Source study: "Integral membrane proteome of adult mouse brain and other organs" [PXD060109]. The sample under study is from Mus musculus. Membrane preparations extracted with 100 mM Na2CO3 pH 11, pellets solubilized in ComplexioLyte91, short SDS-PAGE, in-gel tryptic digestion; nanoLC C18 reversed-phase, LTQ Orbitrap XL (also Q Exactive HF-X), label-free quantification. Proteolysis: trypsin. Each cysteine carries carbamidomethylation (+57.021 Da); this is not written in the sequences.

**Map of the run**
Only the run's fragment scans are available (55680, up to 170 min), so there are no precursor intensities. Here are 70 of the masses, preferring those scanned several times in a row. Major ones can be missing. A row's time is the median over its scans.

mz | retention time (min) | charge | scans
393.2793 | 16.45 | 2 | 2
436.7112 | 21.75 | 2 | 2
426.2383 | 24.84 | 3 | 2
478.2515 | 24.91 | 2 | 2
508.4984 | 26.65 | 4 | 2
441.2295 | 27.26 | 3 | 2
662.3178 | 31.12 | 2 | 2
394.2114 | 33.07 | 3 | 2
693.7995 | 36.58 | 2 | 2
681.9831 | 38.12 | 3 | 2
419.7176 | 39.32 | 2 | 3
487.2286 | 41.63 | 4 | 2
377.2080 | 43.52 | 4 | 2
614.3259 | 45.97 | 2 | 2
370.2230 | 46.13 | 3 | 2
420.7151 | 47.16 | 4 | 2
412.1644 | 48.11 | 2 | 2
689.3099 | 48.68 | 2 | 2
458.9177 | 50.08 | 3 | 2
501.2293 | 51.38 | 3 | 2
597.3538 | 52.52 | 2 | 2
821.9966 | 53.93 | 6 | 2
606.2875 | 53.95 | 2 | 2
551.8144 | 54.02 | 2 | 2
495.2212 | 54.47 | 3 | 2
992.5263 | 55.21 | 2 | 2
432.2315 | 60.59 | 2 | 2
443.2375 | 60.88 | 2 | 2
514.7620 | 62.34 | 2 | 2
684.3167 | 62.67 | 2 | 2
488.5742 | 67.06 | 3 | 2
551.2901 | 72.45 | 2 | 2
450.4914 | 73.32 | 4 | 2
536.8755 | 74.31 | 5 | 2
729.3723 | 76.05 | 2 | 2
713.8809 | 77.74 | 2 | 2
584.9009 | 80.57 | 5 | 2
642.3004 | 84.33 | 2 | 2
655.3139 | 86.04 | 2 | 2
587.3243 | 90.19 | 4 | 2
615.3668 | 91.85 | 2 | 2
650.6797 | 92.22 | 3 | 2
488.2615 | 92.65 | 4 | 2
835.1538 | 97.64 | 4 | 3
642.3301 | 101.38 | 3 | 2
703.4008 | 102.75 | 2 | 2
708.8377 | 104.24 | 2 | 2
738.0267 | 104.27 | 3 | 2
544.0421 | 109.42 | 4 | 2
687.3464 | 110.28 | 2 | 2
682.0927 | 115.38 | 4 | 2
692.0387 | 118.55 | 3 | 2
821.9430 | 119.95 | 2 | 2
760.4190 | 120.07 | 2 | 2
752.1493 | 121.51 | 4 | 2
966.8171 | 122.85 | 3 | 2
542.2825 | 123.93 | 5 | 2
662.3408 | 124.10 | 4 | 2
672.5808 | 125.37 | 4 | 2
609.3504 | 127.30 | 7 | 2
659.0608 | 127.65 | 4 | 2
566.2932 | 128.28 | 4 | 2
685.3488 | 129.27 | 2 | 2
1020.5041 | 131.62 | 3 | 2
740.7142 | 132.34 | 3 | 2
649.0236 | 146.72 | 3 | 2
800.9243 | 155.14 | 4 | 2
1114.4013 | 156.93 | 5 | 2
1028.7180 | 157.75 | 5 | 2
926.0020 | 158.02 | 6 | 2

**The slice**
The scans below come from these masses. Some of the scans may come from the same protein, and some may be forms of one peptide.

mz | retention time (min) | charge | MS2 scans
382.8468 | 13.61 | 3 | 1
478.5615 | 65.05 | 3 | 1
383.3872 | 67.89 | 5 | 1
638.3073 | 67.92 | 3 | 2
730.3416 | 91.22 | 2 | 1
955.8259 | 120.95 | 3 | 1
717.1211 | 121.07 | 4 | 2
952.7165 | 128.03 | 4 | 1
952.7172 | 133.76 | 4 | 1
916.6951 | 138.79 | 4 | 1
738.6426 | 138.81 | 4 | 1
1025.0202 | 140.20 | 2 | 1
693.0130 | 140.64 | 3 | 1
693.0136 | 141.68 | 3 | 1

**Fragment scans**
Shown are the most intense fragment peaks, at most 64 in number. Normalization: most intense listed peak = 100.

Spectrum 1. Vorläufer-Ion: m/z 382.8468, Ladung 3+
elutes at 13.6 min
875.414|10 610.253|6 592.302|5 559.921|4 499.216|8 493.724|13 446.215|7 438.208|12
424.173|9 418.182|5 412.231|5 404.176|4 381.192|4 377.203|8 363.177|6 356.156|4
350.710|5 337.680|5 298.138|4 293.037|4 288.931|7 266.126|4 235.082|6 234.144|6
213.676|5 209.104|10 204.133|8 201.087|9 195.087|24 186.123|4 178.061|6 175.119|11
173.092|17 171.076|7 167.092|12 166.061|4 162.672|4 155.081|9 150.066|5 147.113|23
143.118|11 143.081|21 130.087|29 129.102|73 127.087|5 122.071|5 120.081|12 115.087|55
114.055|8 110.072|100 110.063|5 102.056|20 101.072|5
Peak assignments: none
Proposed sequence: no reliable match

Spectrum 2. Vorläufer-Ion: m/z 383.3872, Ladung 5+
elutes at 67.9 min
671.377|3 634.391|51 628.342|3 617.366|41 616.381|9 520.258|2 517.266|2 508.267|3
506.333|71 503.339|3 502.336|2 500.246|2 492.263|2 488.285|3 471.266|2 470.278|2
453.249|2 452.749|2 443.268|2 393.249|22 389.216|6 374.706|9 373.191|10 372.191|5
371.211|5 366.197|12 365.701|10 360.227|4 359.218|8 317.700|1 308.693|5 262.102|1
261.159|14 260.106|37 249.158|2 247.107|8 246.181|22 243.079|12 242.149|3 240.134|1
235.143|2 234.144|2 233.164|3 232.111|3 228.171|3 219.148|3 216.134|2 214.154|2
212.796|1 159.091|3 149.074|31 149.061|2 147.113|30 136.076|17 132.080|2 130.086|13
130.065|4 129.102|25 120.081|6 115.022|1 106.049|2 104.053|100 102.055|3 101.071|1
Peak assignments: 147.113 y1, 129.102 y1-H2O, 136.076 imm Y, 130.086 y1-NH3, 371.211 y3, 159.091 imm W, 508.267 y8-H2O^2, 628.342 y5, 102.055 a1, 453.249 y7^2 13C, 452.749 y7^2, 216.134 y2-H2O, 517.266 y8^2, 234.144 y2, 500.246 y4
Proposed sequence: EYSKEGWEYLKEHSK, probability 0.90
From: MICOS complex subunit MIC13 (Micos13, Q8R404)

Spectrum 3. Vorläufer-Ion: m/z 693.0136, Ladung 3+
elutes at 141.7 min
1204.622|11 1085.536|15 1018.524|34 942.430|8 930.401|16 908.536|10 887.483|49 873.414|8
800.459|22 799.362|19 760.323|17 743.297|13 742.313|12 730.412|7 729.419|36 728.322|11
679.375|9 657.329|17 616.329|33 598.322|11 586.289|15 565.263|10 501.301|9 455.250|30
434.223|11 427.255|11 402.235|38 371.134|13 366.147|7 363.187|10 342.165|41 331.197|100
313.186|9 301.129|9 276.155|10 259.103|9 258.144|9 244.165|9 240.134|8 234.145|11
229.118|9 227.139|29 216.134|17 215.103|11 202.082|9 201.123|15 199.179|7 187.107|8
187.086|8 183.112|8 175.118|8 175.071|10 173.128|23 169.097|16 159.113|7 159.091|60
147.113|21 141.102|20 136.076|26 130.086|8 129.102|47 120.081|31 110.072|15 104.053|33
Peak assignments: 331.197 y3, 159.091 imm W, 887.483 y9, 129.102 y1-H2O, 402.235 y4, 729.419 y7, 1018.524 y10, 104.053 imm M, 616.329 y6, 173.128 int. IS-CO, 800.459 y8, 147.113 y1, 141.102 int. AP-CO, 760.323 b7, 216.134 y2-H2O, 169.097 int. AP, 201.123 int. IS, 371.134 b3-H2O, 743.297 b7-NH3, 742.313 b7-H2O, 215.103 int. S[Formyl]V, 598.322 y6-H2O, 1204.622 y12, 234.145 y2, 175.071 a2, 202.082 int. NS, 501.301 y5, 301.129 int. WN, 313.186 y3-H2O, 229.118 int. LS[Formyl], 259.103 int. NSG, 258.144 int. SGI, 873.414 b8, 130.086 y1-NH3, 183.112 int. IS-H2O, 187.107 int. SV, 942.430 b9-H2O, 240.134 int. SGI-H2O, 159.113 int. SV-CO
Proposed sequence: DSWNSGIISVMSALS[Formyl]VAPSK, probability 0.90
From: MICOS complex subunit MIC13 (Micos13, Q8R404)

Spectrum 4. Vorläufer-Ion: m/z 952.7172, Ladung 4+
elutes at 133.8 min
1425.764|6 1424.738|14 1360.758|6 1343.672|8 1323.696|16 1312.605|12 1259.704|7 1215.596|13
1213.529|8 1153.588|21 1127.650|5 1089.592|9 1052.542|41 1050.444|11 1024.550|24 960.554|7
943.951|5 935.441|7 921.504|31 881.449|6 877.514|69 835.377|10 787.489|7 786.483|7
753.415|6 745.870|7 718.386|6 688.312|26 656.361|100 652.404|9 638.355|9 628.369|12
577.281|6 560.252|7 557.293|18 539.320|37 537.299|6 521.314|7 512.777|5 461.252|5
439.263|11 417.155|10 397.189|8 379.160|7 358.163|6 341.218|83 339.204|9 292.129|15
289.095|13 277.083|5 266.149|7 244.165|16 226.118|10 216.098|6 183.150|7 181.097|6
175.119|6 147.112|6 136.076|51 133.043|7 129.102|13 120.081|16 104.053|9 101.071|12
Peak assignments: 656.361 b6, 341.218 y3, 877.514 y8, 136.076 imm Y, 1052.542 b10, 539.320 y5, 921.504 b9, 688.312 int. PPAMYQ, 1024.550 y9, 1153.588 y10, 557.293 b5, 120.081 imm F, 1323.696 y12, 244.165 y2, 292.129 int. YQ, 1424.738 y13, 1215.596 b11, 289.095 int. CQ, 129.102 y1-H2O, 628.369 a6, 101.071 imm Q, 439.263 y8^2, 226.118 int. PQ, 417.155 int. CQQ, 652.404 y6, 1089.592 y10-CH4SO, 339.204 int. PQL, 104.053 imm M, 638.355 b6-H2O, 1343.672 b12, 397.189 int. PPAM, 266.149 int. PPA, 1259.704 y12-CH4SO, 521.314 y5-H2O, 560.252 int. PPAMY, 379.160 int. SQY, 960.554 y9-CH4SO, 133.043 imm C(cam), 745.870 b13^2, 216.098 int. SQ, 537.299 int. PQLPT, 147.112 y1, 753.415 b7, 358.163 int. EEV, 512.777 y9^2, 277.083 int. EM[Oxidation], 461.252 b9^2
Proposed sequence: KAEEVVPPAMYQFSQYVCQQTGLEM[Oxidation]PQLPTPPK, probability 0.99
From: MICOS complex subunit MIC13 (Micos13, Q8R404)

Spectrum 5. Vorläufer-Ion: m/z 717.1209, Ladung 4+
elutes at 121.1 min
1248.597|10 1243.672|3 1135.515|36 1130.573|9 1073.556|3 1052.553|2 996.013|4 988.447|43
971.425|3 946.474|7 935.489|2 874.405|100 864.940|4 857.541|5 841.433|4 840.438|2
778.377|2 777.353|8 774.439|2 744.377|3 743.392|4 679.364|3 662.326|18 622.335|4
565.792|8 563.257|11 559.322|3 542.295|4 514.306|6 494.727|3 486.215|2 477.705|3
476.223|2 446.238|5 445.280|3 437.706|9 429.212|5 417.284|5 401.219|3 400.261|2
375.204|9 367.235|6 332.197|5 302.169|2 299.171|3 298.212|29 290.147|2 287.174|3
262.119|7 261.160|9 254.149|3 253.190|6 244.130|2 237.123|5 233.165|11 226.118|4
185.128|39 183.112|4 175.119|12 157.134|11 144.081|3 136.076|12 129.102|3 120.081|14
Peak assignments: 136.076 imm Y, 175.119 y1, 1130.573 y11, 565.792 y11^2, 946.474 y17^2, 429.212 b6, 542.295 y5-NH3, 996.013 y18^2, 864.940 y16^2, 743.392 y14^2, 226.118 b3-H2O, 622.335 y12^2, 559.322 y5, 744.377 b9-H2O, 1073.556 y10, 1243.672 y12, 244.130 b3, 1052.553 y19^2, 774.439 y7
Proposed sequence: GSVAGGAVYLVYDQELLGPSDKSEAALR, probability 0.90
From: MICOS complex subunit MIC13 (Micos13, Q8R404)
Probably mixed in: LALFNPDVSWDR, 2+, precursor 716.86. Ions: 185.128 b2, 290.147 y2, 298.212 b3, 445.280 b4, 476.223 y3, 563.257 y4, 662.326 y5, 777.353 y6, 874.405 y7, 988.447 y8, 1135.515 y9, 1248.597 y10

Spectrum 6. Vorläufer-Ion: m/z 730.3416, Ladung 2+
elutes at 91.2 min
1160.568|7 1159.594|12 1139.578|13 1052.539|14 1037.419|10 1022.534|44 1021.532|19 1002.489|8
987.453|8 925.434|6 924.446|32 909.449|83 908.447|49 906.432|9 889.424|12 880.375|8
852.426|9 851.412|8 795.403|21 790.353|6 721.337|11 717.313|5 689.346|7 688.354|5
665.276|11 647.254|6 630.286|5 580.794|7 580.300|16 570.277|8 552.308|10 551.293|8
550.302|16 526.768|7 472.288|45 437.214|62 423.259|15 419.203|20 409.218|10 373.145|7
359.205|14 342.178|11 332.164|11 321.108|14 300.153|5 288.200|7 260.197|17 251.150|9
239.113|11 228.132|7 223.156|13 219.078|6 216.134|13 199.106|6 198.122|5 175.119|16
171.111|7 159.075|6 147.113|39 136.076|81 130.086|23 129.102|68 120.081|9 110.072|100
Peak assignments: 136.076 imm Y, 129.102 y1-H2O, 147.113 y1, 924.446 y7, 130.086 y1-NH3, 795.403 y6, 260.197 y2, 423.259 y3, 321.108 b2, 1052.539 y8, 1139.578 y9, 665.276 b5, 721.337 p-H2O^2, 552.308 y4, 1037.419 b8, 906.432 y7-H2O, 526.768 y8^2
Proposed sequence: [Formyl]-EYSKEGWEYLK, probability 0.80
From: MICOS complex subunit MIC13 (Micos13, Q8R404), if the peptide is right

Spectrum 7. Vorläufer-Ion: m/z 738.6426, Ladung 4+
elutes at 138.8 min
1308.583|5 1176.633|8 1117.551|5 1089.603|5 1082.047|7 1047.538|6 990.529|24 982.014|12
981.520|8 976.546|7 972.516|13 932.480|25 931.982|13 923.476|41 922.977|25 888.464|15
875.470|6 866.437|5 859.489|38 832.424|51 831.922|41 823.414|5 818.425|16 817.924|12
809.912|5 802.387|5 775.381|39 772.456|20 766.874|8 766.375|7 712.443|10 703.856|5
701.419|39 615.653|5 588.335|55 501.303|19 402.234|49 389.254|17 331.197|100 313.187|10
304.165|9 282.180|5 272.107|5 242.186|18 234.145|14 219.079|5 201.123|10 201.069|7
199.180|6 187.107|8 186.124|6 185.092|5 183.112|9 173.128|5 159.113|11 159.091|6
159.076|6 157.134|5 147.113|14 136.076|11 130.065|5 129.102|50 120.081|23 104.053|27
Compared with scan 3, the neutral mass is about 874.52 Da heavier. Shared peaks include that scan's y1, y2, y3, y4 and y5.
Peak assignments: 331.197 y3, 588.335 y6, 832.424 b14^2 13C, 129.102 y1-H2O, 402.234 y4, 831.922 b14^2, 923.476 b16-NH3^2, 701.419 y7, 775.381 b13^2, 859.489 y9, 104.053 imm M, 932.480 b16^2 13C, 922.977 b16-H2O^2, 990.529 y10, 120.081 imm F, 772.456 y8, 501.303 y5, 242.186 b2, 389.254 b3, 888.464 b15^2, 234.145 y2, 147.113 y1, 972.516 y10-H2O, 931.982 b16^2, 982.014 b17^2 13C, 159.113 int. SV-CO, 201.123 int. IS, 313.187 y3-H2O, 183.112 int. IS-H2O, 766.874 b13-NH3^2, 981.520 b17^2, 187.107 int. SV, 1176.633 y12, 766.375 b13-H2O^2, 1082.047 b19-NH3^2, 201.069 int. MS-H2O, 186.124 b3-H2O^2, 159.091 imm W, 159.076 int. SA, 219.079 int. MS, 1117.551 b20-NH3^2, 1089.603 y11, 823.414 b14-NH3^2, 173.128 int. IS-CO, 185.092 int. PS
Proposed sequence: IKFPNFRDSWNSGIISVMSALSVAPSK, probability 0.99
From: MICOS complex subunit MIC13 (Micos13, Q8R404)

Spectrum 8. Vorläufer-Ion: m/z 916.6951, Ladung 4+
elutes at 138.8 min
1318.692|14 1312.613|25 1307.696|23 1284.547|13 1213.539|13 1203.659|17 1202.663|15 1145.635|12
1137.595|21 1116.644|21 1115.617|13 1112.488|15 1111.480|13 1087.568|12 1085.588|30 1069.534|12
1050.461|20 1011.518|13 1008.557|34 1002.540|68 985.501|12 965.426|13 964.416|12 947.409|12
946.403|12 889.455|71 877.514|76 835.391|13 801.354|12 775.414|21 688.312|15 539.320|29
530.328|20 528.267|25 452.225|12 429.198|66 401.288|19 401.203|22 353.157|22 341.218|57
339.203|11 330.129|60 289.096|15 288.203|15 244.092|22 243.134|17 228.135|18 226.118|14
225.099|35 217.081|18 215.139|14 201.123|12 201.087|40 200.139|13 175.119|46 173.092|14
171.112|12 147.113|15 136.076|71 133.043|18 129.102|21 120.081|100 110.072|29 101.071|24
Against scan 4, this peptide measures about 144.09 Da lighter. The peaks in common include scan 4's y1, y3, y5 and y8.
Peak assignments: 120.081 imm F, 877.514 y8, 136.076 imm Y, 429.198 b4, 330.129 b3, 341.218 y3, 201.087 b2, 1008.557 y9, 539.320 y5, 528.267 b5, 101.071 imm Q, 1307.696 y12, 401.203 a4, 1137.595 y10, 129.102 y1-H2O, 133.043 imm C(cam), 243.134 int. LE, 688.312 int. PPAMYQ, 147.113 y1, 289.096 int. CQ, 226.118 int. PQ, 173.092 a2, 215.139 int. LE-CO, 171.112 y3^2, 339.203 int. PQL
Proposed sequence: AEEVVPPAMYQFSQYVCQQTGLEMPQLPTPPK, probability 0.90
From: MICOS complex subunit MIC13 (Micos13, Q8R404)

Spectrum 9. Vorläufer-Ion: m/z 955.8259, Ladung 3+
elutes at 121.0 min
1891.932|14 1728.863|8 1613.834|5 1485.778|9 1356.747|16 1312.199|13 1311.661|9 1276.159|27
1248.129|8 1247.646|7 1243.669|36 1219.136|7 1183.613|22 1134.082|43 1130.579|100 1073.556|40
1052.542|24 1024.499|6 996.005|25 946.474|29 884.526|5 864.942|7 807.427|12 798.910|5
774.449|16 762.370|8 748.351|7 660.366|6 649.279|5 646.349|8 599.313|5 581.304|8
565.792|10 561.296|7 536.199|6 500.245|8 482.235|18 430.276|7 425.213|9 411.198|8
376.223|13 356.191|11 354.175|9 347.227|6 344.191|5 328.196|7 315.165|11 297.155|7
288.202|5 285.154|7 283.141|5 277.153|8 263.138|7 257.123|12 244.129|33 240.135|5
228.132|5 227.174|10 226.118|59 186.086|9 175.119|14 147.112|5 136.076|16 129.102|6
Same neutral mass as scan 5, in a different charge state and at about the same time. Shared peaks include that scan's y10, y11, y11^2, y12, y16^2, y17^2, y18^2 and y19^2.
Peak assignments: 1130.579 y11, 226.118 b3-H2O, 1134.082 y20^2, 1073.556 y10, 1243.669 y12, 244.129 b3, 946.474 y17^2, 1276.159 y24^2, 996.005 y18^2, 1052.542 y19^2, 1183.613 y21^2, 482.235 b7-H2O, 774.449 y7, 136.076 imm Y, 1356.747 y13, 175.119 y1, 1891.932 y17, 376.223 int. VYL, 257.123 int. AGGA, 807.427 y15^2, 315.165 b4, 565.792 y11^2, 227.174 int. LL, 1485.778 y14, 186.086 int. AGG, 354.175 b5-H2O, 1311.661 y25^2, 581.304 b8-H2O, 1728.863 y16, 646.349 y6, 500.245 b7, 277.153 int. YL, 411.198 b6-H2O, 762.370 b9, 1219.136 y22^2, 285.154 int. VAGG, 864.942 y16^2, 430.276 y4, 1247.646 y23^2, 263.138 int. VY, 297.155 b4-H2O, 536.199 int. YDQE, 599.313 b8, 228.132 int. VAG, 288.202 y2, 1613.834 y15, 798.910 y15-NH3^2
Proposed sequence: GSVAGGAVYLVYDQELLGPSDKSEAALR, probability 0.99
From: MICOS complex subunit MIC13 (Micos13, Q8R404)

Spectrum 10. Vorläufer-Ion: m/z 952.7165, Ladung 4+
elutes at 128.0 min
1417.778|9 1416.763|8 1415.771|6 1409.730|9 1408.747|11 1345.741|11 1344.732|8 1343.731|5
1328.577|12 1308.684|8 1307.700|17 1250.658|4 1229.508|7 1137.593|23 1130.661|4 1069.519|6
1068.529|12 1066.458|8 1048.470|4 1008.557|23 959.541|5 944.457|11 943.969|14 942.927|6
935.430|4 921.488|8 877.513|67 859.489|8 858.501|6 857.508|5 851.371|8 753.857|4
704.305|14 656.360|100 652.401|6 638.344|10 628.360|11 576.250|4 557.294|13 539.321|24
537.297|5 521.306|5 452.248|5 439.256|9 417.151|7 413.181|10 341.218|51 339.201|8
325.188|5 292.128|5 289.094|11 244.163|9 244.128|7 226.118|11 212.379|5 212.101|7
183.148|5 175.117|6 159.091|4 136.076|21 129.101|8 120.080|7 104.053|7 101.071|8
Same precursor as scan 4, but 6 min earlier. A modification may sit on another residue here, which would move the fragments between the two sites. Shared peaks include that scan's b6, b9, y2, y3, y5, y6, y8 and y8^2.
Peak assignments: 656.360 b6, 877.513 y8, 341.218 y3, 539.321 y5, 1137.593 y10, 1008.557 y9, 136.076 imm Y, 1307.700 y12, 704.305 int. PPAM[Oxidation]YQ, 557.294 b5, 1068.529 b10, 1408.747 y13, 226.118 int. PQ, 628.360 a6, 289.094 int. CQ, 638.344 b6-H2O, 413.181 int. PPAM[Oxidation], 439.256 y8^2, 244.163 y2, 129.101 y1-H2O, 921.488 b9, 101.071 imm Q, 339.201 int. PQL, 859.489 y8-H2O, 104.053 imm M, 120.080 imm F, 942.927 b16^2, 652.401 y6, 292.128 int. YQ, 521.306 y5-H2O, 452.248 b9-H2O^2, 1250.658 y11, 753.857 b13^2, 576.250 int. PPAM[Oxidation]Y
Proposed sequence: KAEEVVPPAM[Oxidation]YQFSQYVCQQTGLEMPQLPTPPK, probability 0.99
From: MICOS complex subunit MIC13 (Micos13, Q8R404)

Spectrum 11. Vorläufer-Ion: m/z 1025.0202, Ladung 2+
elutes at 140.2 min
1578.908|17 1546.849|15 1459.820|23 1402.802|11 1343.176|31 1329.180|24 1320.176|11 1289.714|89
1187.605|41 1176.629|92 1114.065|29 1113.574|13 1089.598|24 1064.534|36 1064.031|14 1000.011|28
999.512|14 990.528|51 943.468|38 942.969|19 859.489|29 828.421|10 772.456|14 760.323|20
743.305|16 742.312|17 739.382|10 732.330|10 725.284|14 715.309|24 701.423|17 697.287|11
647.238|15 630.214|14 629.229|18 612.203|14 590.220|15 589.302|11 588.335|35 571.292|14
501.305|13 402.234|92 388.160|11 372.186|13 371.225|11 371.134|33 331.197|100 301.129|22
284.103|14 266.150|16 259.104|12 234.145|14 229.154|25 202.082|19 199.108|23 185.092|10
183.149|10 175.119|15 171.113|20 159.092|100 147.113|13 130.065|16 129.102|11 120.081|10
Relative to scan 3, this peptide measures about 27.99 Da lighter. Recurring here: scan 3's b7, y1, y2, y3, y4 and y5. Moved by the same mass: that scan's y6 to 588.335, y7 to 701.423, y8 to 772.456, y9 to 859.489, y10 to 990.528.
Peak assignments: 331.197 y3, 159.092 imm W, 402.234 y4, 1176.629 y12, 1289.714 y13, 990.528 y10, 588.335 y6, 371.134 b3-H2O, 859.489 y9, 1089.598 y11, 1459.820 y15, 301.129 int. WN, 171.113 int. GI, 760.323 b7, 202.082 int. NS, 629.229 b6-H2O, 742.312 b7-H2O, 701.423 y7, 743.305 b7-NH3, 1546.849 y16, 647.238 b6, 590.220 b5, 630.214 b6-NH3, 234.145 y2, 772.456 y8, 501.305 y5, 147.113 y1, 372.186 int. NSGI, 259.104 int. NSG, 1402.802 y14, 129.102 y1-H2O, 388.160 int. SWN, 732.330 a7, 185.092 int. PS
Proposed sequence: DSWNSGIISVMSALSVAPSK, probability 0.99
From: MICOS complex subunit MIC13 (Micos13, Q8R404)

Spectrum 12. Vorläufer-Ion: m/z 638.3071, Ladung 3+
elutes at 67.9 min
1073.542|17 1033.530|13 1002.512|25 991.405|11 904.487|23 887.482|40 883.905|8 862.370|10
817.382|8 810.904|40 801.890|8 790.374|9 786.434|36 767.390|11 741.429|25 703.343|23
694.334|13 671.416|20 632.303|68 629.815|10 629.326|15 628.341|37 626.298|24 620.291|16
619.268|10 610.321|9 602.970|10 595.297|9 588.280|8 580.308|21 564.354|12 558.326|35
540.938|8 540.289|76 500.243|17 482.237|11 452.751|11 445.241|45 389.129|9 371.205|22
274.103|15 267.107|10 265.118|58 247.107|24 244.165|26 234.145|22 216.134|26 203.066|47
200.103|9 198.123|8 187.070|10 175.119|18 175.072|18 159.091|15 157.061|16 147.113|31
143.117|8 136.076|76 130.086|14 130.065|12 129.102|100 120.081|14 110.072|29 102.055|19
Same neutral mass as scan 2, in a different charge state and at about the same time. The peaks in common include scan 2's y1, y2, y3, y4, y5 and y7^2.
Peak assignments: 129.102 y1-H2O, 136.076 imm Y, 632.303 p-H2O^3, 265.118 a2, 810.904 y13^2, 628.341 y5, 147.113 y1, 110.072 imm H, 216.134 y2-H2O, 741.429 y6, 904.487 y7, 703.343 y11^2, 371.205 y3, 234.145 y2, 102.055 a1, 500.243 y4, 159.091 imm W, 130.086 y1-NH3, 1033.530 y8, 694.334 y11-H2O^2, 452.751 y7^2, 767.390 y12^2, 991.405 b8-H2O, 482.237 y4-H2O, 619.268 b5-H2O, 629.815 y10-H2O^2, 862.370 b7-H2O, 267.107 int. EH, 187.070 int. EG, 595.297 y14^3, 801.890 y13-H2O^2, 540.938 y13^3, 883.905 b14^2
Proposed sequence: EYSKEGWEYLKEHSK, probability 0.99
From: MICOS complex subunit MIC13 (Micos13, Q8R404)

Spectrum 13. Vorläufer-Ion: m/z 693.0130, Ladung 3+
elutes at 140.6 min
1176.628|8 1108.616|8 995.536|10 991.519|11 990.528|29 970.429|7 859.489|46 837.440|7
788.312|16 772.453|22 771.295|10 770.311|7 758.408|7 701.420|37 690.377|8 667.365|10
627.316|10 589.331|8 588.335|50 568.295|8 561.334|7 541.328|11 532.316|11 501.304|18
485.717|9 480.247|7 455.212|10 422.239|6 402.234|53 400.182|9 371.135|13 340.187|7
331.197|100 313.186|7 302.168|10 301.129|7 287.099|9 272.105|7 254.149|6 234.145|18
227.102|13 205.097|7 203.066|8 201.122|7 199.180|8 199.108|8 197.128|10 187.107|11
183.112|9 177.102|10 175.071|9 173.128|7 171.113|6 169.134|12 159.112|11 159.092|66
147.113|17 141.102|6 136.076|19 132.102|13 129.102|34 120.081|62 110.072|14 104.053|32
Same precursor as scan 3. A modification may sit on another residue here, which would move the fragments between the two sites. Shared peaks include scan 3's y1, y2, y3, y4 and y5.
Peak assignments: 331.197 y3, 159.092 imm W, 402.234 y4, 588.335 y6, 859.489 y9, 701.420 y7, 129.102 y1-H2O, 104.053 imm M, 990.528 y10, 772.453 y8, 234.145 y2, 501.304 y5, 147.113 y1, 371.135 b3-H2O, 159.112 int. SV-CO, 187.107 int. SV, 771.295 b7-NH3, 400.182 int. NS[Formyl]GI, 183.112 int. IS-H2O, 175.071 a2, 287.099 int. NS[Formyl]G, 1176.628 y12, 203.066 b2, 173.128 int. IS-CO, 313.186 y3-H2O, 770.311 b7-H2O, 201.122 int. IS, 970.429 b9-H2O, 301.129 int. WN, 171.113 int. GI
Proposed sequence: DSWNS[Formyl]GIISVMSALSVAPSK, probability 0.85
From: MICOS complex subunit MIC13 (Micos13, Q8R404)

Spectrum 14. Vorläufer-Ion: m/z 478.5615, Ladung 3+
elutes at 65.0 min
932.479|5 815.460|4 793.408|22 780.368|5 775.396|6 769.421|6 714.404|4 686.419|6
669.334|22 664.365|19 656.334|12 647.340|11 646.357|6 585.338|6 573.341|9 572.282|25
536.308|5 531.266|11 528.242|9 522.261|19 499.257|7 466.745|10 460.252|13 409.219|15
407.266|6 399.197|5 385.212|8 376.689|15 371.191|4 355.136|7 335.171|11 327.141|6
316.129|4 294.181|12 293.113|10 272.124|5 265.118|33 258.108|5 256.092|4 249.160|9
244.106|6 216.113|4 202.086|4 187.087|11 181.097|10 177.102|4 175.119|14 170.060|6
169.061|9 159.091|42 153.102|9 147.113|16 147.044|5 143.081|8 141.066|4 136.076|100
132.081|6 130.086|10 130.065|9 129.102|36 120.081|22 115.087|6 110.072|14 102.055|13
Peak assignments: 136.076 imm Y, 159.091 imm W, 129.102 y1-H2O, 522.261 y8-H2O^2, 147.113 y1, 110.072 imm H, 102.055 a1, 656.334 y5, 531.266 y8^2, 466.745 y7^2, 130.086 y1-NH3, 169.061 b2-H2O, 528.242 y4, 385.212 y6^2, 355.136 b3-H2O, 769.421 y6, 399.197 y3, 932.479 y7
Proposed sequence: EGWEYLKEHS[Formyl]K, probability 0.90
From: MICOS complex subunit MIC13 (Micos13, Q8R404)

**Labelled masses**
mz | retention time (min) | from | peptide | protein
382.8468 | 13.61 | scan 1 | unknown | -
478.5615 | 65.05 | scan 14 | EGWEYLKEHS[Formyl]K | Micos13
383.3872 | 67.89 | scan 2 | EYSKEGWEYLKEHSK | Micos13
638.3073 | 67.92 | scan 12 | EYSKEGWEYLKEHSK | Micos13
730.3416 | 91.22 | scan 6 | [Formyl]-EYSKEGWEYLK (uncertain) | Micos13, if the peptide is right
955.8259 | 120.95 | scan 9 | GSVAGGAVYLVYDQELLGPSDKSEAALR | Micos13
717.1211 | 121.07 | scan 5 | GSVAGGAVYLVYDQELLGPSDKSEAALR | Micos13
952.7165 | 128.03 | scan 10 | KAEEVVPPAM[Oxidation]YQFSQYVCQQTGLEMPQLPTPPK | Micos13
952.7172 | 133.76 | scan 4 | KAEEVVPPAMYQFSQYVCQQTGLEM[Oxidation]PQLPTPPK | Micos13
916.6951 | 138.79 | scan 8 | AEEVVPPAMYQFSQYVCQQTGLEMPQLPTPPK | Micos13
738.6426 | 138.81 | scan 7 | IKFPNFRDSWNSGIISVMSALSVAPSK | Micos13
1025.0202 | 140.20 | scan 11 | DSWNSGIISVMSALSVAPSK | Micos13
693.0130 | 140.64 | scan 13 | DSWNS[Formyl]GIISVMSALSVAPSK | Micos13
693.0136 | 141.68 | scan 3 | DSWNSGIISVMSALS[Formyl]VAPSK | Micos13

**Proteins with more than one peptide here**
- Scans 2, 3, 4, 5, 7, 8, 9, 10, 11, 12, 13 and 14: 7 peptides of MICOS complex subunit MIC13 (Micos13, Q8R404). These scans cover residues 15-102 and 105-119 of its 119 residues. Scan 6 may belong here too.